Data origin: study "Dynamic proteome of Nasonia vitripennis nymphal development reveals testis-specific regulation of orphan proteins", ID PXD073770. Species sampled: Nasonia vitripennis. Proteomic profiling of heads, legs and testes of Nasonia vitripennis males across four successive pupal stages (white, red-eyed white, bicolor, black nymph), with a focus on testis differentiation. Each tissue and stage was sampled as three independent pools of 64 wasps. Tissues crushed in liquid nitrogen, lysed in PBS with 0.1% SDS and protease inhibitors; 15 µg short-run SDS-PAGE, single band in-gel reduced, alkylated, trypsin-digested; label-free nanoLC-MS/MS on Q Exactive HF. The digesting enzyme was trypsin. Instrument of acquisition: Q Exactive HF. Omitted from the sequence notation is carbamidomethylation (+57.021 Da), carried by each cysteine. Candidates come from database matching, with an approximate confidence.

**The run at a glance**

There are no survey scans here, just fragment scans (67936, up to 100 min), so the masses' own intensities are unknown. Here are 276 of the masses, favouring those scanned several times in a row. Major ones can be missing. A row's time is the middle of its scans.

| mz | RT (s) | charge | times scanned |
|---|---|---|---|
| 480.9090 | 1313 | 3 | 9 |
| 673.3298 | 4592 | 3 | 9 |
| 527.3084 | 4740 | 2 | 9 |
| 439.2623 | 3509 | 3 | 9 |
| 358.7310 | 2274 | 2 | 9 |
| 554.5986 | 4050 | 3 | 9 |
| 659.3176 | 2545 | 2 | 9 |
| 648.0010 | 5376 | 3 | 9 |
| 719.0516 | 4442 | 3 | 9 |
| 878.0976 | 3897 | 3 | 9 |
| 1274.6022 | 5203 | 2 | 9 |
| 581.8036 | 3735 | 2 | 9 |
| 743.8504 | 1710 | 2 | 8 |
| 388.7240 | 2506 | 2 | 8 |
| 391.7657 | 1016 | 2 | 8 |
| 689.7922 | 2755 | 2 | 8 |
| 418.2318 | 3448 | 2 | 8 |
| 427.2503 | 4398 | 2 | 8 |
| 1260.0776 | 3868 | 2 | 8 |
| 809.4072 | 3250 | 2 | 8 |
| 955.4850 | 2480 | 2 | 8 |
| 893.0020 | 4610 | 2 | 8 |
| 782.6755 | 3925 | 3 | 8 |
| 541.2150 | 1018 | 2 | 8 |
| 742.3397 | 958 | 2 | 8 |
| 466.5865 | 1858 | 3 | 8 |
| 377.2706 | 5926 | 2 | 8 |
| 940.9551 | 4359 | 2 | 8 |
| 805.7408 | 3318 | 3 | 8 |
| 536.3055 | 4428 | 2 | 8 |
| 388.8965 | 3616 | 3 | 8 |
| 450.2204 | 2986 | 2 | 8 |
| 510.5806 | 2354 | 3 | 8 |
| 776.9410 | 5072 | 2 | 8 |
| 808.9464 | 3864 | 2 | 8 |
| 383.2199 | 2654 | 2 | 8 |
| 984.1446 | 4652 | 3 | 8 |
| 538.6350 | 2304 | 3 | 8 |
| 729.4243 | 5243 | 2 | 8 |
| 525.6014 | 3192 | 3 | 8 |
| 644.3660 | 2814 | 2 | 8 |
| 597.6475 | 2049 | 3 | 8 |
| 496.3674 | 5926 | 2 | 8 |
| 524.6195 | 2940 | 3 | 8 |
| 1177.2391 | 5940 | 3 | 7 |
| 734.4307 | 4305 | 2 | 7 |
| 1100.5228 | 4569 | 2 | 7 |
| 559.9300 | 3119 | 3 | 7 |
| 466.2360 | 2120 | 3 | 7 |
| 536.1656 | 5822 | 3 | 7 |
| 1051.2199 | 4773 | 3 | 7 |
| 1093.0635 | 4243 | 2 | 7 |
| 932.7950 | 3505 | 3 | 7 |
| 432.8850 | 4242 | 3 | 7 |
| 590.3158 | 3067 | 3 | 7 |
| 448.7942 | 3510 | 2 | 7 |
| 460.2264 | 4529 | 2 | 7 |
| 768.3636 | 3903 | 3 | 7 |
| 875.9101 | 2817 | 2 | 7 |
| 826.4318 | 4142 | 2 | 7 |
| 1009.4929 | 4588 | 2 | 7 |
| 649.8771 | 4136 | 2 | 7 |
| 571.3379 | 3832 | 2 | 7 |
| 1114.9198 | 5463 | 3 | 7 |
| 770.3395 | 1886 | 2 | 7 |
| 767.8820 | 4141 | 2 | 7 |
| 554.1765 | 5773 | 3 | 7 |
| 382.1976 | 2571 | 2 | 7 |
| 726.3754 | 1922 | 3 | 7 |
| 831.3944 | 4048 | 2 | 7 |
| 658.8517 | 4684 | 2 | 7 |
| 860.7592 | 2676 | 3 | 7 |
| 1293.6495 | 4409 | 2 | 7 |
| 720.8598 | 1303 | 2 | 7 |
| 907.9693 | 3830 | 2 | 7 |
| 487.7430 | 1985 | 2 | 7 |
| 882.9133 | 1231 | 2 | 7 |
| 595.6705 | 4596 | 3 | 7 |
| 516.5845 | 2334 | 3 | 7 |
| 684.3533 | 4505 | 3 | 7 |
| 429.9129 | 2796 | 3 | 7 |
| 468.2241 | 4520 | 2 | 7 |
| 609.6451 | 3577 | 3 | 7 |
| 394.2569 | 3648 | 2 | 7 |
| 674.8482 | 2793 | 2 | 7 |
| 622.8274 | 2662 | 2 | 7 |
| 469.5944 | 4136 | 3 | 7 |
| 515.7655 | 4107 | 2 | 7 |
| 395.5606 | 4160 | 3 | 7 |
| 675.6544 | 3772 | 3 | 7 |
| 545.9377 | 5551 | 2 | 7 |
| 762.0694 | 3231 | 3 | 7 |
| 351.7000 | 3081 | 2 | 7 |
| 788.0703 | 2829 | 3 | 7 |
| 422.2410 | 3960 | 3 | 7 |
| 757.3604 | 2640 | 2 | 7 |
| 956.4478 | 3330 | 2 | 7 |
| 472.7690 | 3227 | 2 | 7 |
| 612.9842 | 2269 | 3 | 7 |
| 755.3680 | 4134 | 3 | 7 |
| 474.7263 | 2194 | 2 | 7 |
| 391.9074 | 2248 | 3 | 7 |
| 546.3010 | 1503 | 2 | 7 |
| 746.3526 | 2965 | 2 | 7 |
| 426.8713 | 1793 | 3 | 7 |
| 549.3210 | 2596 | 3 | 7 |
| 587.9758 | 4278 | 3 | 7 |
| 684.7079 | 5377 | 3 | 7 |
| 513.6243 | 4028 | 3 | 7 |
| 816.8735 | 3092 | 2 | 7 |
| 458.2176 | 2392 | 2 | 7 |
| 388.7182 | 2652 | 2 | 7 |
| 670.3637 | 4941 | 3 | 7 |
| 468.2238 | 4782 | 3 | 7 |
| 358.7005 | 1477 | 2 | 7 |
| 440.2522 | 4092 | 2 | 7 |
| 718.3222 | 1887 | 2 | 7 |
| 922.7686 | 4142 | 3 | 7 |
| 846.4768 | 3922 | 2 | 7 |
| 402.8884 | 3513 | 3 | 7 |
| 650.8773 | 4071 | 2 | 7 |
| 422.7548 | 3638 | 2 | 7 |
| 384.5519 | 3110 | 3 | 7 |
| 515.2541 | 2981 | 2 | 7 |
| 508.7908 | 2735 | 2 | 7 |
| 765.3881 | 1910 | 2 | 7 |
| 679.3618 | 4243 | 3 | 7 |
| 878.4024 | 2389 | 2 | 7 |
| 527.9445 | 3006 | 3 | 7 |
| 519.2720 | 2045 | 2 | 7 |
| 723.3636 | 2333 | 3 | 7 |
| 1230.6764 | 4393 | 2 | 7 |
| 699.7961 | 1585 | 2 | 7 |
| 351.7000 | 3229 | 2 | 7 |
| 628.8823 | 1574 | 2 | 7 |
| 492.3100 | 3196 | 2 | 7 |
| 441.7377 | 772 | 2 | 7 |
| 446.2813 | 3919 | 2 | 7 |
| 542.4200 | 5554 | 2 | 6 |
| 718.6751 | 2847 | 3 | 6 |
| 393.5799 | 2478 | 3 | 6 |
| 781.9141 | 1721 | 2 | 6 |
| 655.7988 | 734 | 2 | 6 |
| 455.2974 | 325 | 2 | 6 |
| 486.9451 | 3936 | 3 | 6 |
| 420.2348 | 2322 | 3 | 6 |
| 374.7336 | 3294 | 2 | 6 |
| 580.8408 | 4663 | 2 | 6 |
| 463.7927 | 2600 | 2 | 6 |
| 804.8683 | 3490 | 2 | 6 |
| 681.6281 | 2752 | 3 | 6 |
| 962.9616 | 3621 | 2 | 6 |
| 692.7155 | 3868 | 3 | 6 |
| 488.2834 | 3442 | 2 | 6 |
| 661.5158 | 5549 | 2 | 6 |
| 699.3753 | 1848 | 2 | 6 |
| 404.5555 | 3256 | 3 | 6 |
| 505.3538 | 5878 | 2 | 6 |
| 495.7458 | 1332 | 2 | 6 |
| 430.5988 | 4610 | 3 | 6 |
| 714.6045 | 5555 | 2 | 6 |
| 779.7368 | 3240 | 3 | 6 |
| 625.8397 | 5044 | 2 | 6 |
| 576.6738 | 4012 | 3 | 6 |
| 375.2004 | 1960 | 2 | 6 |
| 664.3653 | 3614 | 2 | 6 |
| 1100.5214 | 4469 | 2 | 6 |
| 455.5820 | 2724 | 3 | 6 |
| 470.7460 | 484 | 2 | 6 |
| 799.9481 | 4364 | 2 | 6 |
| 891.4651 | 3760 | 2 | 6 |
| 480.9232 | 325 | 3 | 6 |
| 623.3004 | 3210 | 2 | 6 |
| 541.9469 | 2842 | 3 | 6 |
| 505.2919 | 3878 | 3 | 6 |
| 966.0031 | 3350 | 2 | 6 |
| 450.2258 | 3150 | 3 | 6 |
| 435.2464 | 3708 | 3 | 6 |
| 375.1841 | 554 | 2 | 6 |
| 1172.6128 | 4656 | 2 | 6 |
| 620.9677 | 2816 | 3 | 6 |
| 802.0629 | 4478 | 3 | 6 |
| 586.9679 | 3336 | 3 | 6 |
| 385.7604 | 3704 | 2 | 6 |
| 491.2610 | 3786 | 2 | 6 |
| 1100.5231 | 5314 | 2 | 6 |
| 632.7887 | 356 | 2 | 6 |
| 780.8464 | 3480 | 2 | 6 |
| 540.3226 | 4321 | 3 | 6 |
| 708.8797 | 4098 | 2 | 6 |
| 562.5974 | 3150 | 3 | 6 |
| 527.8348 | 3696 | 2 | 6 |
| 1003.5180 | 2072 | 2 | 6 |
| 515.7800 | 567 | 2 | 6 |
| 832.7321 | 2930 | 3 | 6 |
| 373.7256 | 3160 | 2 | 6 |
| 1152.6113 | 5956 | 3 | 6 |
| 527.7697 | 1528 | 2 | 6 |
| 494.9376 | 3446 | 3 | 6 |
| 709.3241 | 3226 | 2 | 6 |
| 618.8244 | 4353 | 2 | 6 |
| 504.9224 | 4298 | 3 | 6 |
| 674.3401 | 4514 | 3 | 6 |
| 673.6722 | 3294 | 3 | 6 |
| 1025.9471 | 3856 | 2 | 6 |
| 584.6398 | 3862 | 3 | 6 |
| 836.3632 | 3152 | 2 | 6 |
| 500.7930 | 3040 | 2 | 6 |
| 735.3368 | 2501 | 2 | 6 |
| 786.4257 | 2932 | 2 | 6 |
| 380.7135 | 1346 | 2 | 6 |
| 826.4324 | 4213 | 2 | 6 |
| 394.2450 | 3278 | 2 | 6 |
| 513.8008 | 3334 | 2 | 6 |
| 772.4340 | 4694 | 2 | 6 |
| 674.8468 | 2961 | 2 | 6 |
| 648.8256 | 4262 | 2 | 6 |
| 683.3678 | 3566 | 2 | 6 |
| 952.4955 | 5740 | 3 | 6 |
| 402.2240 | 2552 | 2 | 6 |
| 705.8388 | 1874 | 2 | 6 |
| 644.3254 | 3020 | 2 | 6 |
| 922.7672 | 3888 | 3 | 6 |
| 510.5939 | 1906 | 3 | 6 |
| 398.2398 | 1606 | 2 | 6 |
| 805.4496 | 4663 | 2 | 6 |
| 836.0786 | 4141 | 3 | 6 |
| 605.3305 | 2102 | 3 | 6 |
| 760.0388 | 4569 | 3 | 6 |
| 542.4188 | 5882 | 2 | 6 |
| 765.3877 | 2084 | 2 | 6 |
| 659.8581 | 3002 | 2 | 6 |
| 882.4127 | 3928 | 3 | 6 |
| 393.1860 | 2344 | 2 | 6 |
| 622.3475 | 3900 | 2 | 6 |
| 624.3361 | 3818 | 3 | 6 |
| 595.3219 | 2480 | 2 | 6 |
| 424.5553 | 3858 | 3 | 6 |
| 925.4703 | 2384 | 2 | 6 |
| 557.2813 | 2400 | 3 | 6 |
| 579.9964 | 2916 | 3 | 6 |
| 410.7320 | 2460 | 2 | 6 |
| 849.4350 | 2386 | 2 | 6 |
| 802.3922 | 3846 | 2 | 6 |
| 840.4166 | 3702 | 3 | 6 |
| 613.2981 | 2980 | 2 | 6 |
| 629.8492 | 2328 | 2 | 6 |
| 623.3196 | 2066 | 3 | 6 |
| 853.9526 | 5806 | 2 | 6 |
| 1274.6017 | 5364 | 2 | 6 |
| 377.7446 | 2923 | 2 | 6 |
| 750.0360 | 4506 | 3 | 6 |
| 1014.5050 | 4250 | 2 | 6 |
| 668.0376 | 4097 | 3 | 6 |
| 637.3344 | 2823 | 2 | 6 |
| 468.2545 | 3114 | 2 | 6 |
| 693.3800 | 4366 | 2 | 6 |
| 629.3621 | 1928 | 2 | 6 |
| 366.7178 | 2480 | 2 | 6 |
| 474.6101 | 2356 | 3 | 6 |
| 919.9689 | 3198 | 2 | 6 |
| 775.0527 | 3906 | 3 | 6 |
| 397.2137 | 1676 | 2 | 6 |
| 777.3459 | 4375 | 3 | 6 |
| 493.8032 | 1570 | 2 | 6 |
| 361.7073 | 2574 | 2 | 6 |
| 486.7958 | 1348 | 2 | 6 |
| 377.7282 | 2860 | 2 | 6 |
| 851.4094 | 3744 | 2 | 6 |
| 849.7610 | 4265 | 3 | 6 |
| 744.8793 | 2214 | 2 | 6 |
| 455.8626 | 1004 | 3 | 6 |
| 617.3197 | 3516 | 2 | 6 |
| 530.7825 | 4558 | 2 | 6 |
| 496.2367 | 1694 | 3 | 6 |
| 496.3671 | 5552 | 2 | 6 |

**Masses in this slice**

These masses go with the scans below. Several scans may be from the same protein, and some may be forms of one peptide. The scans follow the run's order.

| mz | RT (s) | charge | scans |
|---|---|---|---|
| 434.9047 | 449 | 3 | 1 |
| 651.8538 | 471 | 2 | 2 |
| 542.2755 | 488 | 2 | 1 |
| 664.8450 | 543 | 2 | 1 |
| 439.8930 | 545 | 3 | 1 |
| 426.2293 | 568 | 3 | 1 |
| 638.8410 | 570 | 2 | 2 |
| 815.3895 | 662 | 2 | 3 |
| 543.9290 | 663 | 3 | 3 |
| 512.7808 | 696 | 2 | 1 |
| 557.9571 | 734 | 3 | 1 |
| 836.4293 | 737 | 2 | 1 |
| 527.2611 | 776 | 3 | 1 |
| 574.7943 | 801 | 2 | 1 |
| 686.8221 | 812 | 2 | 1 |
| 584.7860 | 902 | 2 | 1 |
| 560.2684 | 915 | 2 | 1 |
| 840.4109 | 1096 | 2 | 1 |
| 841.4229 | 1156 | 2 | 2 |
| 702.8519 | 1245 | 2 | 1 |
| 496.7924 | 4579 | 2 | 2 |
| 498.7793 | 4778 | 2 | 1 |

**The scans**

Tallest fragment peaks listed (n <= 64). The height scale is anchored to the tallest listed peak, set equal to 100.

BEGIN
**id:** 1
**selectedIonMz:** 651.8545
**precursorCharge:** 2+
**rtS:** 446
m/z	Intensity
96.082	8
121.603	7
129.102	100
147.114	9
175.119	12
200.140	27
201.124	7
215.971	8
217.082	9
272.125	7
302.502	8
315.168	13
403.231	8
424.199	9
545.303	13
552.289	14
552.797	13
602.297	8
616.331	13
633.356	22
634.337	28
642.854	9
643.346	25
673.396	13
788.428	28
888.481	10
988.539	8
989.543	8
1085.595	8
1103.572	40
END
Proposed peptide: AKDTVDKAAANAK
Certainty: 99%
Source protein: Ankyrin-2-like (A0A7M7Q4M8)
Annotation:
147.114: y(1) +K
403.231: y(4) +ANA
545.303: y(6) +AA
673.396: y(7) +K
788.428: y(8) +D
988.539: y(10) +TV
1103.572: y(11) +D
552.289: y(11)(2+)
616.331: y(12)(2+) +K
200.140: b(2) +AK
315.168: b(3) +D
129.102: y(1)-H2O
201.124: y(2)-NH3
642.854: p-H2O(2+)
643.346: p-NH3(2+)
217.082: internal DT
989.543: y(10) M+1

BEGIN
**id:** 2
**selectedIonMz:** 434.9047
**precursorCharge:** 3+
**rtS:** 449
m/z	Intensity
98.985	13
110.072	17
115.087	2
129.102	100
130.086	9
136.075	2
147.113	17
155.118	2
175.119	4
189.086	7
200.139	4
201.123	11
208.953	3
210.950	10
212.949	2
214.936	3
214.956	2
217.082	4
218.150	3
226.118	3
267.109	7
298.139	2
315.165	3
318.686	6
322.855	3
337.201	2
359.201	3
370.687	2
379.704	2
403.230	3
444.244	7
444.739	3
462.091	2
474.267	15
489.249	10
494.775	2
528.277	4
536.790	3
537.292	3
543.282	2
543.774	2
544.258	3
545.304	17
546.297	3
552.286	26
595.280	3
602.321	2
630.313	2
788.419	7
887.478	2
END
The same neutral mass as scan 1, in a different charge state and at about the same time. Recurring here: that scan's b(2), b(3), y(1), y(4), y(6), y(8) and y(11)(2+).
Proposed peptide: AKDTVDKAAANAK
Certainty: 99%
Source protein: Ankyrin-2-like (A0A7M7Q4M8)
Annotation:
147.113: y(1) +K
218.150: y(2) +A
403.230: y(4) +AN
474.267: y(5) +A
545.304: y(6) +A
337.201: y(7)(2+) +K
788.419: y(8) +D
444.244: y(9)(2+) +V
494.775: y(10)(2+) +T
552.286: y(11)(2+) +D
200.139: b(2) +AK
315.165: b(3) +D
630.313: b(6) +TVD
379.704: b(7)(2+) +K
543.282: b(11)(2+)
129.102: y(1)-H2O
130.086: y(1)-NH3
201.123: y(2)-NH3
528.277: y(6)-NH3
543.774: y(11)-NH3(2+)
298.139: b(3)-NH3

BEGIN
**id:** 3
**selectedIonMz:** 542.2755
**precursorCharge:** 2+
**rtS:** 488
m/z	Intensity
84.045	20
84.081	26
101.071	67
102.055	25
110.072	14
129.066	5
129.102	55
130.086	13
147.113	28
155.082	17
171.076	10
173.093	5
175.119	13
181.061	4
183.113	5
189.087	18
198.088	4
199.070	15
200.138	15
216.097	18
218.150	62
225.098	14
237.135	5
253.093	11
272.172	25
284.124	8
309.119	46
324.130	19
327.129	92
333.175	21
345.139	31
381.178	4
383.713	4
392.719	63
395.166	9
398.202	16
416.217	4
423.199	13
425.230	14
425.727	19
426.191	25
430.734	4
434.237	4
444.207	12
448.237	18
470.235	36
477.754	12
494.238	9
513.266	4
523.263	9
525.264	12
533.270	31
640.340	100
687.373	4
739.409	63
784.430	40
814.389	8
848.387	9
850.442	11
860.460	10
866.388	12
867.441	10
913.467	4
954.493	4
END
Proposed peptide: ESQVVAHDAK
Certainty: 99%
Source protein: Ankyrin-2-like (A0A7M7Q4M8)
Annotation:
147.113: y(1) +K
218.150: y(2) +A
333.175: y(3) +D
470.235: y(4) +H
640.340: y(6) +VA
739.409: y(7) +V
434.237: y(8)(2+) +Q
954.493: y(9) +S
477.754: y(9)(2+)
345.139: b(3) +ESQ
444.207: b(4) +V
129.102: y(1)-H2O
130.086: y(1)-NH3
200.138: y(2)-H2O
523.263: y(5)-H2O
850.442: y(8)-NH3
425.230: y(8)-H2O(2+)
425.727: y(8)-NH3(2+)
199.070: b(2)-H2O
327.129: b(3)-H2O
525.264: b(5)-H2O
848.387: b(8)-H2O
102.055: a(1)
189.087: a(2)
533.270: p-H2O(2+)
198.088: internal SQ-H2O
216.097: internal SQ
225.098: internal HD-CO
253.093: internal HD
324.130: internal AHD
395.166: internal AHDA
423.199: internal VAHD
84.045: E-H2O immonium
84.081: K-NH3 immonium
101.071: Q immonium
110.072: H immonium

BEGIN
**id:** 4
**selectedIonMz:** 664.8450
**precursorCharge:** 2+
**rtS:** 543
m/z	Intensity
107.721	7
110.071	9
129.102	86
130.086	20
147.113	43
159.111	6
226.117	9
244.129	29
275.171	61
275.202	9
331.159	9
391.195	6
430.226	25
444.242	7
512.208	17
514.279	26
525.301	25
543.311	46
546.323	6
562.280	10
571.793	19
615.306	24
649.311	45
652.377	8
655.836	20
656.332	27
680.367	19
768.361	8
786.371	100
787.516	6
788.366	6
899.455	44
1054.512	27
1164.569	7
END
Proposed peptide: VSDKIHSTADGAK
Certainty: 99%
Source protein: Ankyrin-2-like (A0A7M7Q4M8)
Annotation:
147.113: y(1) +K
275.171: y(3) +GA
562.280: y(6) +TAD
649.311: y(7) +S
786.371: y(8) +H
899.455: y(9) +I
514.279: y(10)(2+) +K
571.793: y(11)(2+) +D
615.306: y(12)(2+) +S
430.226: b(4)
543.311: b(5) +I
680.367: b(6) +H
1054.512: b(10)
129.102: y(1)-H2O
130.086: y(1)-NH3
768.361: y(8)-H2O
525.301: b(5)-H2O
1164.569: b(12)-H2O
159.111: a(2)
652.377: a(6)
655.836: p-H2O(2+)
656.332: p-NH3(2+)
244.129: internal DK
331.159: internal SDK
444.242: internal SDKI
110.071: H immonium

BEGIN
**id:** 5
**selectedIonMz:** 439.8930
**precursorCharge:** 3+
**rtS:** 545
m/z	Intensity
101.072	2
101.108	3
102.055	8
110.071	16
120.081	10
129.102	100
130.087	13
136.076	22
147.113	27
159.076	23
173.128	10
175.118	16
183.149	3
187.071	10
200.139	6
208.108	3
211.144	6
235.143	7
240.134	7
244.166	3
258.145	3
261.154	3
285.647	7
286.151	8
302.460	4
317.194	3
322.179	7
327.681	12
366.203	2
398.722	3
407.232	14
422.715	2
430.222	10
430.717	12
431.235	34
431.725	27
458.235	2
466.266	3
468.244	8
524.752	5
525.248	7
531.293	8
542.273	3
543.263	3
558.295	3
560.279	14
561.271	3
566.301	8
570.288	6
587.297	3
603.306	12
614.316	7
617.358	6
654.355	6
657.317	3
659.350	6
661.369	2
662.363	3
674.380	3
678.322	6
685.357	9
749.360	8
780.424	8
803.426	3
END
Proposed peptide: DAAEKEVDNAKK
Certainty: 90%
Source protein: Ankyrin-2-like (A0A7M7Q4M8)
Annotation:
147.113: y(1) +K
674.380: y(6)
803.426: y(7) +E
466.266: y(8)(2+) +K
566.301: y(10)(2+) +AE
187.071: b(2) +DA
129.102: y(1)-H2O
130.087: y(1)-NH3
558.295: y(5)-NH3
159.076: a(2)
101.108: K immonium
102.055: E immonium

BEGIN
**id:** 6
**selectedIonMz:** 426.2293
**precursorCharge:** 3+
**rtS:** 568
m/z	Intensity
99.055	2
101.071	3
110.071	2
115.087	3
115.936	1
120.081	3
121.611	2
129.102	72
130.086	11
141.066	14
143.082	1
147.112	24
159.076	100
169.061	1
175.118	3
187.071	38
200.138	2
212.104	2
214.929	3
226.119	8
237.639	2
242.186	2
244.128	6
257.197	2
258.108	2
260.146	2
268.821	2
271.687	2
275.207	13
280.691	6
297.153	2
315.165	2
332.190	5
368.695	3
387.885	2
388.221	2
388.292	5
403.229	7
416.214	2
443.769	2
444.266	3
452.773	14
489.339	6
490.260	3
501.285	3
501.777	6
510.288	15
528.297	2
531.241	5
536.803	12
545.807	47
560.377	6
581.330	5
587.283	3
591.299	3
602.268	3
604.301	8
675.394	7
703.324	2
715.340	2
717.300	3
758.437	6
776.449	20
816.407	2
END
Proposed peptide: DAADKTDATIKK
Certainty: 99%
Source protein: Ankyrin-2-like (A0A7M7Q4M8)
Annotation:
147.112: y(1) +K
275.207: y(2) +K
388.292: y(3) +I
489.339: y(4) +T
560.377: y(5) +A
280.691: y(5)(2+)
675.394: y(6) +D
776.449: y(7) +T
452.773: y(8)(2+) +K
510.288: y(9)(2+) +D
545.807: y(10)(2+) +A
581.330: y(11)(2+) +A
387.885: y(11)(3+)
187.071: b(2) +DA
258.108: b(3) +A
717.300: b(7)
129.102: y(1)-H2O
130.086: y(1)-NH3
257.197: y(2)-H2O
271.687: y(5)-H2O(2+)
758.437: y(7)-H2O
443.769: y(8)-H2O(2+)
444.266: y(8)-NH3(2+)
501.285: y(9)-H2O(2+)
501.777: y(9)-NH3(2+)
536.803: y(10)-H2O(2+)
169.061: b(2)-H2O
159.076: a(2)
115.087: internal AA-CO
143.082: internal AA
242.186: internal IK
244.128: internal DK
315.165: internal ADK
416.214: internal ADKT
388.221: y(11)(3+) M+1

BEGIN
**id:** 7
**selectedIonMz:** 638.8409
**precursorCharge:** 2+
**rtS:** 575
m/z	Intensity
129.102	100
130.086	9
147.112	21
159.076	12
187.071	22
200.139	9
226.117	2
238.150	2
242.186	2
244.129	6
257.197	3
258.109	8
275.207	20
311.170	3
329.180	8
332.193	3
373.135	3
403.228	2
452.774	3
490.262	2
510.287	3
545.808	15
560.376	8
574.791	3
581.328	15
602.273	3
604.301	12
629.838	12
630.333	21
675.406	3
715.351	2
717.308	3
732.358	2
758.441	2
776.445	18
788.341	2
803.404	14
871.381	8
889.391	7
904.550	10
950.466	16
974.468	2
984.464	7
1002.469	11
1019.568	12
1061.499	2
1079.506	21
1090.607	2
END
Same neutral mass as scan 6, in a different charge state and at about the same time. Shared peaks include scan 6's y(2), y(5), y(6), y(7), y(8)(2+), y(9)(2+), y(10)(2+) and y(11)(2+).
Proposed peptide: DAADKTDATIKK
Certainty: 99%
Source protein: Ankyrin-2-like (A0A7M7Q4M8)
Annotation:
147.112: y(1) +K
275.207: y(2) +K
560.376: y(5) +ATI
675.406: y(6) +D
776.445: y(7) +T
904.550: y(8) +K
452.774: y(8)(2+)
1019.568: y(9) +D
510.287: y(9)(2+)
1090.607: y(10) +A
545.808: y(10)(2+)
581.328: y(11)(2+) +A
187.071: b(2) +DA
258.109: b(3) +A
373.135: b(4) +D
602.273: b(6) +KT
717.308: b(7) +D
788.341: b(8) +A
889.391: b(9) +T
1002.469: b(10) +I
129.102: y(1)-H2O
130.086: y(1)-NH3
257.197: y(2)-H2O
758.441: y(7)-H2O
871.381: b(9)-H2O
984.464: b(10)-H2O
159.076: a(2)
629.838: p-H2O(2+)
630.333: p-NH3(2+)
242.186: internal IK
244.129: internal DK

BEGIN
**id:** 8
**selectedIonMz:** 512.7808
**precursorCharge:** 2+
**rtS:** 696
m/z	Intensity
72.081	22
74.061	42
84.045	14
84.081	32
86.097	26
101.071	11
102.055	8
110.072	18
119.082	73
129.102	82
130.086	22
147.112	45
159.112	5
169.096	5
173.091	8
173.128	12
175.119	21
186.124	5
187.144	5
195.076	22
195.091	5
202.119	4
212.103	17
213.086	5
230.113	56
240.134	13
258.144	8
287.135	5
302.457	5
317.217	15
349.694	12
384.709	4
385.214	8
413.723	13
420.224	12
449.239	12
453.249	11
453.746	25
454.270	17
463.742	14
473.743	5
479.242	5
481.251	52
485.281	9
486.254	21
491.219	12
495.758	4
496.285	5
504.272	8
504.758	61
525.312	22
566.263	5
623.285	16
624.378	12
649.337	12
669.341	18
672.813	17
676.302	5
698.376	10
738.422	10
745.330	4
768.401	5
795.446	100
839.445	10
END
Proposed peptide: TQGNVAHGLK
Certainty: 99%
Source protein: Ankyrin-2-like (A0A7M7Q4M8)
Annotation:
147.112: y(1) +K
317.217: y(3) +GL
454.270: y(4) +H
525.312: y(5) +A
624.378: y(6) +V
738.422: y(7) +N
795.446: y(8) +G
230.113: b(2) +TQ
287.135: b(3) +G
129.102: y(1)-H2O
130.086: y(1)-NH3
453.746: y(9)-NH3(2+)
212.103: b(2)-H2O
213.086: b(2)-NH3
74.061: a(1)
202.119: a(2)
72.081: V immonium
84.045: Q-NH3 immonium
84.081: K-NH3 immonium
86.097: L/I immonium
101.071: Q immonium
110.072: H immonium

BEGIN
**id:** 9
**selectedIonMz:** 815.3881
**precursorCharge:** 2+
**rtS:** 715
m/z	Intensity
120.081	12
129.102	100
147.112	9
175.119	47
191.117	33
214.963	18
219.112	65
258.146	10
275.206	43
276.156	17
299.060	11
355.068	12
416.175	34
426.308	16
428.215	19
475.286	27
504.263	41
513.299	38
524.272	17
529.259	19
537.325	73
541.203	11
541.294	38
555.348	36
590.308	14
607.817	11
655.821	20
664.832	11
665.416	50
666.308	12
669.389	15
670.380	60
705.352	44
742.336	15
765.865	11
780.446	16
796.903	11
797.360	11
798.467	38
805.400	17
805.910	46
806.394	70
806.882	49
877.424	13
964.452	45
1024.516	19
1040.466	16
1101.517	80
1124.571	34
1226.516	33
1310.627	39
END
Proposed peptide: VSDNIHSTADDAKEK
Certainty: 99%
Source protein: Ankyrin-2-like (A0A7M7Q4M8)
Annotation:
147.112: y(1) +K
276.156: y(2) +E
475.286: y(4) +AK
590.308: y(5) +D
705.352: y(6) +D
877.424: y(8) +TA
964.452: y(9) +S
1101.517: y(10) +H
664.832: y(12)(2+) +NI
765.865: y(14)(2+) +SD
416.175: b(4)
529.259: b(5) +I
666.308: b(6) +H
1040.466: b(10)
1226.516: b(12) +DA
742.336: b(14)(2+) +KE
129.102: y(1)-H2O
258.146: y(2)-H2O
1310.627: y(12)-H2O
655.821: y(12)-H2O(2+)
806.394: p-H2O(2+)
806.882: p-NH3(2+)

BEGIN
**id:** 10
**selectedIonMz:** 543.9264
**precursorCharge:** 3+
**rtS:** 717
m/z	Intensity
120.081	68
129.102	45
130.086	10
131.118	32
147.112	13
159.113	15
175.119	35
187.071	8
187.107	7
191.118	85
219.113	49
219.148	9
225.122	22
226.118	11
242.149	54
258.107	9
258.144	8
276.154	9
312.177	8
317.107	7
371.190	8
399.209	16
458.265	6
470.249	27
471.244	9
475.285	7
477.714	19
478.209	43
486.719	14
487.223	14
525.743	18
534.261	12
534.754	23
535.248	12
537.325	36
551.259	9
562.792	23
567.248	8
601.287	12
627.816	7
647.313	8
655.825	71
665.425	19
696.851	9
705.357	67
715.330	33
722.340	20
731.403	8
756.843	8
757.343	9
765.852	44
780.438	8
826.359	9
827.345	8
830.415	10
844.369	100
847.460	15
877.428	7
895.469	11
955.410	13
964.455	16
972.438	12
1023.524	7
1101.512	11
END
Same neutral mass as scan 9, at another charge and at about the same time. Recurring here: that scan's y(1), y(2), y(4), y(8), y(9), y(10) and y(14)(2+).
Proposed peptide: VSDNIHSTADDAKEK
Certainty: 99%
Source protein: Ankyrin-2-like (A0A7M7Q4M8)
Annotation:
147.112: y(1) +K
276.154: y(2) +E
475.285: y(4) +AK
877.428: y(8)
964.455: y(9) +S
1101.512: y(10) +H
551.259: y(10)(2+)
722.340: y(13)(2+) +DNI
765.852: y(14)(2+) +S
187.107: b(2) +VS
129.102: y(1)-H2O
130.086: y(1)-NH3
258.144: y(2)-H2O
756.843: y(14)-H2O(2+)
757.343: y(14)-NH3(2+)
159.113: a(2)
317.107: internal SDN

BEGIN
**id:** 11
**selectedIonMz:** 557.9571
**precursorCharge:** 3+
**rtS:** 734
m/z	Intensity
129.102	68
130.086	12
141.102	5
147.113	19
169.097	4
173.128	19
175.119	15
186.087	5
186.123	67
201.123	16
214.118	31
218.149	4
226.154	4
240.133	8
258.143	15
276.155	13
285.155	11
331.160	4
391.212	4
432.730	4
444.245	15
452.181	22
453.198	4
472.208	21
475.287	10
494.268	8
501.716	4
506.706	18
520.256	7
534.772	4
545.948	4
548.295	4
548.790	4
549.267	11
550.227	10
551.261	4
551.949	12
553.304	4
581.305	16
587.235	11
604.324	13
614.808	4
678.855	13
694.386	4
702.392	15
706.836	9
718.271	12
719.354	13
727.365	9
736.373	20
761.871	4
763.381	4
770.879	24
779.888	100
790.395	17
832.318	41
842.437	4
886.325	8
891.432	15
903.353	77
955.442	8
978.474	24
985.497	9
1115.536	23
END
Proposed peptide: ISDKIHSTADEAKEK
Certainty: 99%
Source protein: Ankyrin-2-like (A0A7M7Q4M8)
Annotation:
147.113: y(1) +K
276.155: y(2) +E
475.287: y(4) +AK
604.324: y(5) +E
719.354: y(6) +D
790.395: y(7) +A
891.432: y(8) +T
978.474: y(9) +S
1115.536: y(10) +H
614.808: y(11)(2+) +I
678.855: y(12)(2+) +K
736.373: y(13)(2+) +D
779.888: y(14)(2+) +S
201.123: b(2) +IS
444.245: b(4) +DK
694.386: b(6) +IH
391.212: b(7)(2+) +S
534.772: b(10)(2+) +TAD
763.381: b(14)(2+)
129.102: y(1)-H2O
130.086: y(1)-NH3
258.143: y(2)-H2O
549.267: y(10)-H2O(2+)
727.365: y(13)-H2O(2+)
770.879: y(14)-H2O(2+)
432.730: b(8)-H2O(2+)
173.128: a(2)
551.949: p-H2O(3+)
331.160: internal SDK
494.268: internal DKIH
Probable second peptide in the scan: NVANMDHCR, 2+, precursor 558.74. Ions: y(1) 175.119, b(2) 214.118, b(3) 285.155, y(3) 472.208, y(4) 587.235, y(5) 718.271, y(6) 832.318, y(7) 903.353

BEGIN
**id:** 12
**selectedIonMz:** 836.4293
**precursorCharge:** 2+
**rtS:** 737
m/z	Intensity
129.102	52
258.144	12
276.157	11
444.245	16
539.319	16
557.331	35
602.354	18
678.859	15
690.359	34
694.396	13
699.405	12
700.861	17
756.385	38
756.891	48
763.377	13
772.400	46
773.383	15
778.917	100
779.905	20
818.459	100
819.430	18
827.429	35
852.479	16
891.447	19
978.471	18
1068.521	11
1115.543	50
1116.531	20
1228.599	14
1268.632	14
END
Same neutral mass as scan 11, in a different charge state and at about the same time. Recurring here: scan 11's b(4), b(6), b(14)(2+), y(2), y(8), y(9), y(10) and y(12)(2+).
Proposed peptide: ISDKIHSTADEAKEK
Certainty: 99%
Source protein: Ankyrin-2-like (A0A7M7Q4M8)
Annotation:
276.157: y(2) +EK
891.447: y(8)
978.471: y(9) +S
1115.543: y(10) +H
1228.599: y(11) +I
678.859: y(12)(2+) +K
444.245: b(4)
557.331: b(5) +I
694.396: b(6) +H
1068.521: b(10)
1268.632: b(12) +EA
763.377: b(14)(2+) +KE
129.102: y(1)-H2O
258.144: y(2)-H2O
773.383: y(7)-NH3
539.319: b(5)-H2O
827.429: p-H2O(2+)

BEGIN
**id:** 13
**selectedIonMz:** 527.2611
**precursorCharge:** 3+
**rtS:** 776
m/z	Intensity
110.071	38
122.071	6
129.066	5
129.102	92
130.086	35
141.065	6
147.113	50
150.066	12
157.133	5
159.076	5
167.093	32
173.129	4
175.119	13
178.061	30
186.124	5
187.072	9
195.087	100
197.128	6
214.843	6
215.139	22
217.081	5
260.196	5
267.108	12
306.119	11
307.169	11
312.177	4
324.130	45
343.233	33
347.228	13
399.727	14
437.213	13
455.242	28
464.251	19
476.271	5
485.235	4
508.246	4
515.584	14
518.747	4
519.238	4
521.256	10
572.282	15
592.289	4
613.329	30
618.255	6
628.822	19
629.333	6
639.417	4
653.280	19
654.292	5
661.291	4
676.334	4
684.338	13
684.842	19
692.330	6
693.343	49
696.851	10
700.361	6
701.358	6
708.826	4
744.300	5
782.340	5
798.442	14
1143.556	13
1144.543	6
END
Proposed peptide: GHEITDEGKHESLK
Certainty: 99%
Source protein: Ankyrin-2-like (A0A7M7Q4M8)
Annotation:
147.113: y(1) +K
260.196: y(2) +L
347.228: y(3) +S
476.271: y(4) +E
613.329: y(5) +H
307.169: y(5)(2+)
798.442: y(7) +GK
399.727: y(7)(2+)
464.251: y(8)(2+) +E
1143.556: y(10) +TD
572.282: y(10)(2+)
628.822: y(11)(2+) +I
693.343: y(12)(2+) +E
195.087: b(2) +GH
324.130: b(3) +E
437.213: b(4) +I
653.280: b(6) +TD
782.340: b(7) +E
129.102: y(1)-H2O
130.086: y(1)-NH3
455.242: y(8)-H2O(2+)
684.338: y(12)-H2O(2+)
684.842: y(12)-NH3(2+)
306.119: b(3)-H2O
708.826: b(13)-NH3(2+)
167.093: a(2)
521.256: p-H2O(3+)
159.076: internal EG-CO
186.124: internal GK
187.072: internal EG
197.128: internal IT-H2O
215.139: internal IT
217.081: internal TD
267.108: internal HE
110.071: H immonium

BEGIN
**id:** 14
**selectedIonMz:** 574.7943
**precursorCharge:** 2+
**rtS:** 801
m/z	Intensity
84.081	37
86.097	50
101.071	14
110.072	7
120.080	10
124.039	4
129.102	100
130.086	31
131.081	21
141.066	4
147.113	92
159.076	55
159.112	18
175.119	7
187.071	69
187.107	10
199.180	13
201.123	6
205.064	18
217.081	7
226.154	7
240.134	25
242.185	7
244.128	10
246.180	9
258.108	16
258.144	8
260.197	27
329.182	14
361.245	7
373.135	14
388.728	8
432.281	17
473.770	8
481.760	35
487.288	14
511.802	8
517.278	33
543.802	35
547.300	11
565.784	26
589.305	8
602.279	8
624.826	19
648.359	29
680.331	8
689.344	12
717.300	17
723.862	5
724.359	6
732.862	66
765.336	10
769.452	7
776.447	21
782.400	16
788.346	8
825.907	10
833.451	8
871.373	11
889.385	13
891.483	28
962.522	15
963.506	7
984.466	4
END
Against scan 6, this peptide measures about 128.09 Da lighter. Shared peaks include scan 6's b(2), b(3), b(7) and y(1). Moved by the same mass: that scan's y(3) to 260.197 (y(2) here), y(4) to 361.245 (y(3) here), y(5) to 432.281 (y(4) here), y(6) to 547.300 (y(5) here), y(7) to 648.359 (y(6) here).
Proposed peptide: DAADKTDATIK
Certainty: 99%
Source protein: Ankyrin-2-like (A0A7M7Q4M8)
Annotation:
147.113: y(1) +K
260.197: y(2) +I
361.245: y(3) +T
432.281: y(4) +A
547.300: y(5) +D
648.359: y(6) +T
776.447: y(7) +K
388.728: y(7)(2+)
891.483: y(8) +D
962.522: y(9) +A
481.760: y(9)(2+)
517.278: y(10)(2+) +A
187.071: b(2) +DA
258.108: b(3) +A
373.135: b(4) +D
602.279: b(6) +KT
717.300: b(7) +D
788.346: b(8) +A
889.385: b(9) +T
129.102: y(1)-H2O
130.086: y(1)-NH3
242.185: y(2)-H2O
871.373: b(9)-H2O
984.466: b(10)-H2O
159.076: a(2)
565.784: p-H2O(2+)
217.081: internal TD
244.128: internal DK
84.081: K-NH3 immonium
86.097: L/I immonium

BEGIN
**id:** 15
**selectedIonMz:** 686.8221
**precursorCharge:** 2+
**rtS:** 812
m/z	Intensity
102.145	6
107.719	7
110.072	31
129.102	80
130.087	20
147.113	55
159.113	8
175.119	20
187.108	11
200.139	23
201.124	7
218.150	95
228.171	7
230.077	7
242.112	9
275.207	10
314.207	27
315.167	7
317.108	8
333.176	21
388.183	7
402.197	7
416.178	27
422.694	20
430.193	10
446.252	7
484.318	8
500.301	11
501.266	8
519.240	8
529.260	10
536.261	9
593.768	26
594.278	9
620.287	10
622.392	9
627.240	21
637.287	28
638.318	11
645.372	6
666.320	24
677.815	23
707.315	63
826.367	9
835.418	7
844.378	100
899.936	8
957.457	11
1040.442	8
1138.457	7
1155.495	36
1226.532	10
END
Compared with scan 10, the neutral mass is about 257.13 Da lighter. Recurring here: scan 10's b(2) and y(1). Shifted by that mass, divided by the ion's charge: that scan's y(8) to 620.287 (y(6) here), y(9) to 707.315 (y(7) here), y(10) to 844.378 (y(8) here), y(10)(2+) to 422.694 (y(8)(2+) here), y(13)(2+) to 593.768 (y(11)(2+) here).
Proposed peptide: VSDNIHSTADDAK
Certainty: 99%
Source protein: Ankyrin-2-like (A0A7M7Q4M8)
Annotation:
147.113: y(1) +K
218.150: y(2) +A
333.176: y(3) +D
519.240: y(5) +AD
620.287: y(6) +T
707.315: y(7) +S
844.378: y(8) +H
422.694: y(8)(2+)
957.457: y(9) +I
536.261: y(10)(2+) +N
593.768: y(11)(2+) +D
637.287: y(12)(2+) +S
187.108: b(2) +VS
416.178: b(4) +DN
529.260: b(5) +I
666.320: b(6) +H
1155.495: b(11)
1226.532: b(12) +A
129.102: y(1)-H2O
130.087: y(1)-NH3
200.139: y(2)-H2O
201.124: y(2)-NH3
315.167: y(3)-H2O
430.193: y(4)-H2O
826.367: y(8)-H2O
1138.457: b(11)-NH3
159.113: a(2)
388.183: a(4)
501.266: a(5)
677.815: p-H2O(2+)
230.077: internal DN
317.108: internal SDN
110.072: H immonium

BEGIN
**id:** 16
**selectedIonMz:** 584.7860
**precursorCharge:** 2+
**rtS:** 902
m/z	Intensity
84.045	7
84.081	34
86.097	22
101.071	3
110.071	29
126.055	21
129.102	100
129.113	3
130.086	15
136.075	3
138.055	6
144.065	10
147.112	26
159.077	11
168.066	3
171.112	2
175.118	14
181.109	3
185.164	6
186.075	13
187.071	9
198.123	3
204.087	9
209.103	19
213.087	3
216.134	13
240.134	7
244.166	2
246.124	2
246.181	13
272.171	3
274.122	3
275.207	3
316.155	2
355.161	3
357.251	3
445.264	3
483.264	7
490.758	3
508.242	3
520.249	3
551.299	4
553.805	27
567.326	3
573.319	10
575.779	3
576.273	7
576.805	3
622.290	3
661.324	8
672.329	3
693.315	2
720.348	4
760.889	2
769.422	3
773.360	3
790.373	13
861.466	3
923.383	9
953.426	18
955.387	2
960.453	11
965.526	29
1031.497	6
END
Proposed peptide: HAANEVADDVK
Certainty: 65%
Source protein: Ankyrin-2-like (A0A7M7Q4M8), if the peptide is right
Annotation:
147.112: y(1) +K
246.181: y(2) +V
960.453: y(9)
1031.497: y(10) +A
209.103: b(2) +HA
622.290: b(6)
923.383: b(9) +ADD
129.102: y(1)-H2O
130.086: y(1)-NH3
181.109: a(2)
575.779: p-H2O(2+)
576.273: p-NH3(2+)
84.045: E-H2O immonium
84.081: K-NH3 immonium
110.071: H immonium

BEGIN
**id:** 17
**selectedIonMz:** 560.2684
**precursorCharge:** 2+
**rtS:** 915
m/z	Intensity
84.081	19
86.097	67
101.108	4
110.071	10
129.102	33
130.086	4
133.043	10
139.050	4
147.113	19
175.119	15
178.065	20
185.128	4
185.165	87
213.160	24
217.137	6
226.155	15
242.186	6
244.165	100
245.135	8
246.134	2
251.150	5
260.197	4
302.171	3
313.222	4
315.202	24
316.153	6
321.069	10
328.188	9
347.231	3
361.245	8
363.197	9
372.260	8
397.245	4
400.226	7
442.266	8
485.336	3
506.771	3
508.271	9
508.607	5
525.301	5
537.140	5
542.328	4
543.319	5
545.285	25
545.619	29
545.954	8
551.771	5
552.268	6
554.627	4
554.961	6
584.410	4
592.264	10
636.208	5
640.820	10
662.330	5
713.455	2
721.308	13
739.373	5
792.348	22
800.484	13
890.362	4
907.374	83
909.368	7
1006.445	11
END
Proposed peptide: IVDAENDSTR
Certainty: 99%
Source protein: Ankyrin-2-like (A0A7M7Q4M8)
Annotation:
175.119: y(1) +R
363.197: y(3) +ST
592.264: y(5) +ND
721.308: y(6) +E
792.348: y(7) +A
907.374: y(8) +D
1006.445: y(9) +V
213.160: b(2) +IV
328.188: b(3) +D
185.165: a(2)
86.097: L/I immonium
Probable second peptide in the scan: CCSEVLKPK, 2+, precursor 560.78. Ions: y(1) 147.113, y(2) 244.165, b(2) 321.069, y(3) 372.260, b(4) 537.140, y(5) 584.410, b(5) 636.208, y(6) 713.455, y(7) 800.484

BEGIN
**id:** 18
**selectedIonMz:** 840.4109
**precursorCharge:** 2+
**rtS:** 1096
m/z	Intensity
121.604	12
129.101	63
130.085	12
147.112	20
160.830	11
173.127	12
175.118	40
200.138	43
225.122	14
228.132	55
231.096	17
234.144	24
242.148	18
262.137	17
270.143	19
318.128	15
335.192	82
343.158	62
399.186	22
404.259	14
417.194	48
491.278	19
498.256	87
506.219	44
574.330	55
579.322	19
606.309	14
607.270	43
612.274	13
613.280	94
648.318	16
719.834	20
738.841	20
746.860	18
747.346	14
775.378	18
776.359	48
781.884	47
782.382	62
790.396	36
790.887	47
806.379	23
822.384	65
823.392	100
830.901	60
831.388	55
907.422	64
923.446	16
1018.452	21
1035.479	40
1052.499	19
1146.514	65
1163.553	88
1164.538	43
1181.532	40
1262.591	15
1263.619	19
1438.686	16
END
Proposed peptide: VSTEVQQTAEDTKDK isolated at M+1
Certainty: 99%
Source protein: Ankyrin-2-like (A0A7M7Q4M8)
Annotation:
147.112: y(1) +K
262.137: y(2) +D
491.278: y(4) +TK
606.309: y(5) +D
806.379: y(7) +AE
907.422: y(8) +T
1035.479: y(9) +Q
1163.553: y(10) +Q
1262.591: y(11) +V
746.860: y(13)(2+) +TE
417.194: b(4)
129.101: y(1)-H2O
130.085: y(1)-NH3
1018.452: y(9)-NH3
1146.514: y(10)-NH3
270.143: b(3)-H2O
399.186: b(4)-H2O
498.256: b(5)-H2O
830.901: p-H2O(2+)
831.388: p-NH3(2+)
318.128: internal STE

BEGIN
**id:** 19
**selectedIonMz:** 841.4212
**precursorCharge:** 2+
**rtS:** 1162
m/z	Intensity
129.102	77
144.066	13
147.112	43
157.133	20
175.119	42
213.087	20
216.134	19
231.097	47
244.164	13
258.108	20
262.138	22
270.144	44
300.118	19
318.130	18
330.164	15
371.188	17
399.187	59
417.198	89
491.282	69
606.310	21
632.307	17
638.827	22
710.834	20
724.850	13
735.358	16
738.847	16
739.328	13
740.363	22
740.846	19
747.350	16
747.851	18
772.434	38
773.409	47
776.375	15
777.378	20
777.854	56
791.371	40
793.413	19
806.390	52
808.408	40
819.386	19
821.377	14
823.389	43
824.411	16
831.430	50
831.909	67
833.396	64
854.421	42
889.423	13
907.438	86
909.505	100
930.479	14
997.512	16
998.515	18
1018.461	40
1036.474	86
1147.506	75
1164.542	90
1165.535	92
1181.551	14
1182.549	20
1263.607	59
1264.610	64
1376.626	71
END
Proposed peptide: VSTEVQQ(+0.98)TAEDTKDK isolated at M+2
Certainty: 90%
Source protein: Ankyrin-2-like (A0A7M7Q4M8)
Annotation:
147.112: y(1) +K
262.138: y(2) +D
491.282: y(4) +TK
606.310: y(5) +D
735.358: y(6) +E
806.390: y(7) +A
907.438: y(8) +T
1036.474: y(9) +Q(+0.98)
1164.542: y(10) +Q
1263.607: y(11) +V
632.307: y(11)(2+)
747.350: y(13)(2+) +TE
417.198: b(4)
129.102: y(1)-H2O
889.423: y(8)-H2O
1018.461: y(9)-H2O
1147.506: y(10)-NH3
738.847: y(13)-NH3(2+)
270.144: b(3)-H2O
399.187: b(4)-H2O
300.118: internal STE-H2O
318.130: internal STE
330.164: internal TEV
747.851: y(13)(2+) M+1
1264.610: y(11) M+1

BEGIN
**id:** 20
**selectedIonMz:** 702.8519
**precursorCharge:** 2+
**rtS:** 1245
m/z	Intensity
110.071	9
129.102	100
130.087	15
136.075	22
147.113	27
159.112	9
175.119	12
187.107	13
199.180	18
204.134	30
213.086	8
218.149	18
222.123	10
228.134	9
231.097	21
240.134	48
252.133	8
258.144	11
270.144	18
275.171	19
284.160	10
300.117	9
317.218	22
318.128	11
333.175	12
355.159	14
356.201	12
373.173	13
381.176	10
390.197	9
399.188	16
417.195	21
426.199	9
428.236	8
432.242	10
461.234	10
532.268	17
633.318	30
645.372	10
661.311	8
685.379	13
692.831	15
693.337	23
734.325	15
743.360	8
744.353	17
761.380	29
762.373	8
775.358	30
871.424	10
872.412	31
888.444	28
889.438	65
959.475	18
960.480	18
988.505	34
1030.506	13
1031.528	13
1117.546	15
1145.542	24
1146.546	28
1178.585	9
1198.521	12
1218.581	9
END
Proposed peptide: VSTEVQQTAQDAK
Certainty: 99%
Source protein: Ankyrin-2-like (A0A7M7Q4M8)
Annotation:
147.113: y(1) +K
218.149: y(2) +A
333.175: y(3) +D
461.234: y(4) +Q
532.268: y(5) +A
633.318: y(6) +T
761.380: y(7) +Q
889.438: y(8) +Q
988.505: y(9) +V
1117.546: y(10) +E
1218.581: y(11) +T
187.107: b(2) +VS
417.195: b(4) +TE
129.102: y(1)-H2O
130.087: y(1)-NH3
743.360: y(7)-H2O
744.353: y(7)-NH3
871.424: y(8)-H2O
872.412: y(8)-NH3
270.144: b(3)-H2O
399.188: b(4)-H2O
159.112: a(2)
300.117: internal STE-H2O
318.128: internal STE

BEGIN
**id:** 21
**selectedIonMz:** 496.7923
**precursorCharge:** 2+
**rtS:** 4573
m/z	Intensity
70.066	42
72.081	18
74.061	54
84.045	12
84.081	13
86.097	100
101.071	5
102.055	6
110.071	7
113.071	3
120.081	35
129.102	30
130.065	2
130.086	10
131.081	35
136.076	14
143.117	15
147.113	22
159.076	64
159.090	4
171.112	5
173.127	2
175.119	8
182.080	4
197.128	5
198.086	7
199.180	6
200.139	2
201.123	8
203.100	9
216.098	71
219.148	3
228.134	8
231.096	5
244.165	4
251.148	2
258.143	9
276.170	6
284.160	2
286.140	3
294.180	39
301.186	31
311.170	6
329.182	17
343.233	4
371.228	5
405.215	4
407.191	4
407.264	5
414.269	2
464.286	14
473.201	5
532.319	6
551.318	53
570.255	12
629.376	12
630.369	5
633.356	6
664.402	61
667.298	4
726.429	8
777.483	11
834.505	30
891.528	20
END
Proposed peptide: TGGLLSGIFK
Certainty: 99%
Source protein: Ankyrin-2-like (A0A7M7Q4M8)
Annotation:
147.113: y(1) +K
294.180: y(2) +F
407.264: y(3) +I
464.286: y(4) +G
551.318: y(5) +S
664.402: y(6) +L
777.483: y(7) +L
834.505: y(8) +G
891.528: y(9) +G
159.076: b(2) +TG
216.098: b(3) +G
329.182: b(4) +L
129.102: y(1)-H2O
130.086: y(1)-NH3
276.170: y(2)-H2O
198.086: b(3)-H2O
311.170: b(4)-H2O
74.061: a(1)
131.081: a(2)
301.186: a(4)
143.117: internal GL-CO
171.112: internal GL
173.127: internal LS-CO
201.123: internal LS
228.134: internal GGL
258.143: internal LSG
371.228: internal GLLS
405.215: internal SGIF
84.081: K-NH3 immonium
86.097: L/I immonium
120.081: F immonium
Probable second peptide in the scan: DPYPPPPPPPFLR, 3+, precursor 497.27. Ions: y(1) 175.119, b(4) 473.201, y(4) 532.319, b(5) 570.255, y(5) 629.376, y(6) 726.429

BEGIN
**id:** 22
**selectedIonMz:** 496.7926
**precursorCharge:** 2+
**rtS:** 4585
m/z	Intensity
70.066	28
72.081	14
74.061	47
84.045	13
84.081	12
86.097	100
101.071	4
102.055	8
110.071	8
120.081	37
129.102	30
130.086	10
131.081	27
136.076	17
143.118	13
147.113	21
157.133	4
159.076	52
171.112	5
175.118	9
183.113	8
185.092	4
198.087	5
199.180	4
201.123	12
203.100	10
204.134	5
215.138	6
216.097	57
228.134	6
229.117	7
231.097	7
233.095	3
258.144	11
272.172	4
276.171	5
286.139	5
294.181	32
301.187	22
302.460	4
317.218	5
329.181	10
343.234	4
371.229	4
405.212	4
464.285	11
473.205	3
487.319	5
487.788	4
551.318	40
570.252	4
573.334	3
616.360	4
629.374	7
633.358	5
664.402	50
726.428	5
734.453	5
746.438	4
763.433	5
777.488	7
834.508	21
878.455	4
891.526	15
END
Same precursor as scan 21 and at about the same time. Shared peaks include that scan's y(1), y(2), y(4), y(5), y(6), y(7), y(8) and y(9).
Proposed peptide: TGGLLSGIFK
Certainty: 99%
Source protein: Ankyrin-2-like (A0A7M7Q4M8)
Annotation:
147.113: y(1) +K
294.181: y(2) +F
464.285: y(4) +GI
551.318: y(5) +S
664.402: y(6) +L
777.488: y(7) +L
834.508: y(8) +G
891.526: y(9) +G
159.076: b(2) +TG
216.097: b(3) +G
329.181: b(4) +L
129.102: y(1)-H2O
130.086: y(1)-NH3
276.171: y(2)-H2O
198.087: b(3)-H2O
74.061: a(1)
131.081: a(2)
301.187: a(4)
487.788: p-H2O(2+)
143.118: internal GL-CO
171.112: internal GL
183.113: internal LS-H2O
201.123: internal LS
228.134: internal GGL
258.144: internal LSG
371.229: internal GLLS
405.212: internal SGIF
84.081: K-NH3 immonium
86.097: L/I immonium
120.081: F immonium
Probable second peptide in the scan: DPYPPPPPPPFLR, 3+, precursor 497.27. Ions: y(1) 175.118, b(4) 473.205, b(5) 570.252, y(5) 629.374, y(6) 726.428

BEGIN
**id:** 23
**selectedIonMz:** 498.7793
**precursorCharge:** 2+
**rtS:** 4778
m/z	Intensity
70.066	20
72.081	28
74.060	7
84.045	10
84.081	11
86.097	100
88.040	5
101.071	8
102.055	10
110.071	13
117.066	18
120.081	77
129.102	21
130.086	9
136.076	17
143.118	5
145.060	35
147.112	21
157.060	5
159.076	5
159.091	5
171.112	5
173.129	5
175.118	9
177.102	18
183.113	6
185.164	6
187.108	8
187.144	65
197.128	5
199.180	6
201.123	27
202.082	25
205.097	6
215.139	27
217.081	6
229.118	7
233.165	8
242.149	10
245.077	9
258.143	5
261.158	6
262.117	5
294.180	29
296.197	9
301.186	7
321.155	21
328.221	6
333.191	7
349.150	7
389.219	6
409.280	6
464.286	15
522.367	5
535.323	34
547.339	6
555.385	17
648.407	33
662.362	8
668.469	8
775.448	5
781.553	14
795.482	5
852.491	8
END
Proposed peptide: SGGFLAGIFK
Certainty: 99%
Source protein: Ankyrin-2-like (A0A7M7Q4M8)
Annotation:
147.112: y(1) +K
294.180: y(2) +F
464.286: y(4) +GI
535.323: y(5) +A
648.407: y(6) +L
795.482: y(7) +F
852.491: y(8) +G
145.060: b(2) +SG
202.082: b(3) +G
349.150: b(4) +F
129.102: y(1)-H2O
130.086: y(1)-NH3
117.066: a(2)
321.155: a(4)
143.118: internal GI-CO
171.112: internal GI
177.102: internal GF-CO
205.097: internal GF
233.165: internal FL-CO
242.149: internal LAG
261.158: internal FL
262.117: internal GGF
389.219: internal GFLA
84.081: K-NH3 immonium
86.097: L/I immonium
120.081: F immonium

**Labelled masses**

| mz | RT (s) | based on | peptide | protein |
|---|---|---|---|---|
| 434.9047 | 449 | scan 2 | AKDTVDKAAANAK | Ankyrin-2-like (A0A7M7Q4M8) |
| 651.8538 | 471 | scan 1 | AKDTVDKAAANAK | Ankyrin-2-like (A0A7M7Q4M8) |
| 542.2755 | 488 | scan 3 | ESQVVAHDAK | Ankyrin-2-like (A0A7M7Q4M8) |
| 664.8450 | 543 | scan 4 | VSDKIHSTADGAK | Ankyrin-2-like (A0A7M7Q4M8) |
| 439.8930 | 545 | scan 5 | DAAEKEVDNAKK | Ankyrin-2-like (A0A7M7Q4M8) |
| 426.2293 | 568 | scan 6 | DAADKTDATIKK | Ankyrin-2-like (A0A7M7Q4M8) |
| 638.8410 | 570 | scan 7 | DAADKTDATIKK | Ankyrin-2-like (A0A7M7Q4M8) |
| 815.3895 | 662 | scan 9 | VSDNIHSTADDAKEK | Ankyrin-2-like (A0A7M7Q4M8) |
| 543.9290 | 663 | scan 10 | VSDNIHSTADDAKEK | Ankyrin-2-like (A0A7M7Q4M8) |
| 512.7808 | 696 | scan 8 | TQGNVAHGLK | Ankyrin-2-like (A0A7M7Q4M8) |
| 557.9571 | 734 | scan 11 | ISDKIHSTADEAKEK | Ankyrin-2-like (A0A7M7Q4M8) |
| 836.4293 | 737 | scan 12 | ISDKIHSTADEAKEK | Ankyrin-2-like (A0A7M7Q4M8) |
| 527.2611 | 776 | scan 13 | GHEITDEGKHESLK | Ankyrin-2-like (A0A7M7Q4M8) |
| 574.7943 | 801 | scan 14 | DAADKTDATIK | Ankyrin-2-like (A0A7M7Q4M8) |
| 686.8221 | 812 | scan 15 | VSDNIHSTADDAK | Ankyrin-2-like (A0A7M7Q4M8) |
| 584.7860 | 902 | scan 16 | HAANEVADDVK (uncertain) | Ankyrin-2-like (A0A7M7Q4M8), if the peptide is right |
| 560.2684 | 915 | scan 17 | IVDAENDSTR | Ankyrin-2-like (A0A7M7Q4M8) |
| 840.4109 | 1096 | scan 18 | VSTEVQQTAEDTKDK isolated at M+1 | Ankyrin-2-like (A0A7M7Q4M8) |
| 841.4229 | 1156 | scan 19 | VSTEVQQ(+0.98)TAEDTKDK isolated at M+2 | Ankyrin-2-like (A0A7M7Q4M8) |
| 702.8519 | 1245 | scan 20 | VSTEVQQTAQDAK | Ankyrin-2-like (A0A7M7Q4M8) |
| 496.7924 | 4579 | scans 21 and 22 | TGGLLSGIFK | Ankyrin-2-like (A0A7M7Q4M8) |
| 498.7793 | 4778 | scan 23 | SGGFLAGIFK | Ankyrin-2-like (A0A7M7Q4M8) |

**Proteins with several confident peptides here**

- Scans 1, 2, 3, 4, 5, 6, 7, 8, 9, 10, 11, 12, 13, 14, 15, 17, 18, 19, 20, 21, 22 and 23: 16 peptides of Ankyrin-2-like (A0A7M7Q4M8). These scans cover residues 3954-3965, 4050-4062, 4075-4084, 4207-4216, 4279-4288, 4301-4314, 4373-4382, 4520-4534, 5175-5186, 5195-5209, 5224-5238, 5261-5270, 5330-5342 and 5614-5626 of its 7638 residues. Scan 16 may belong here too.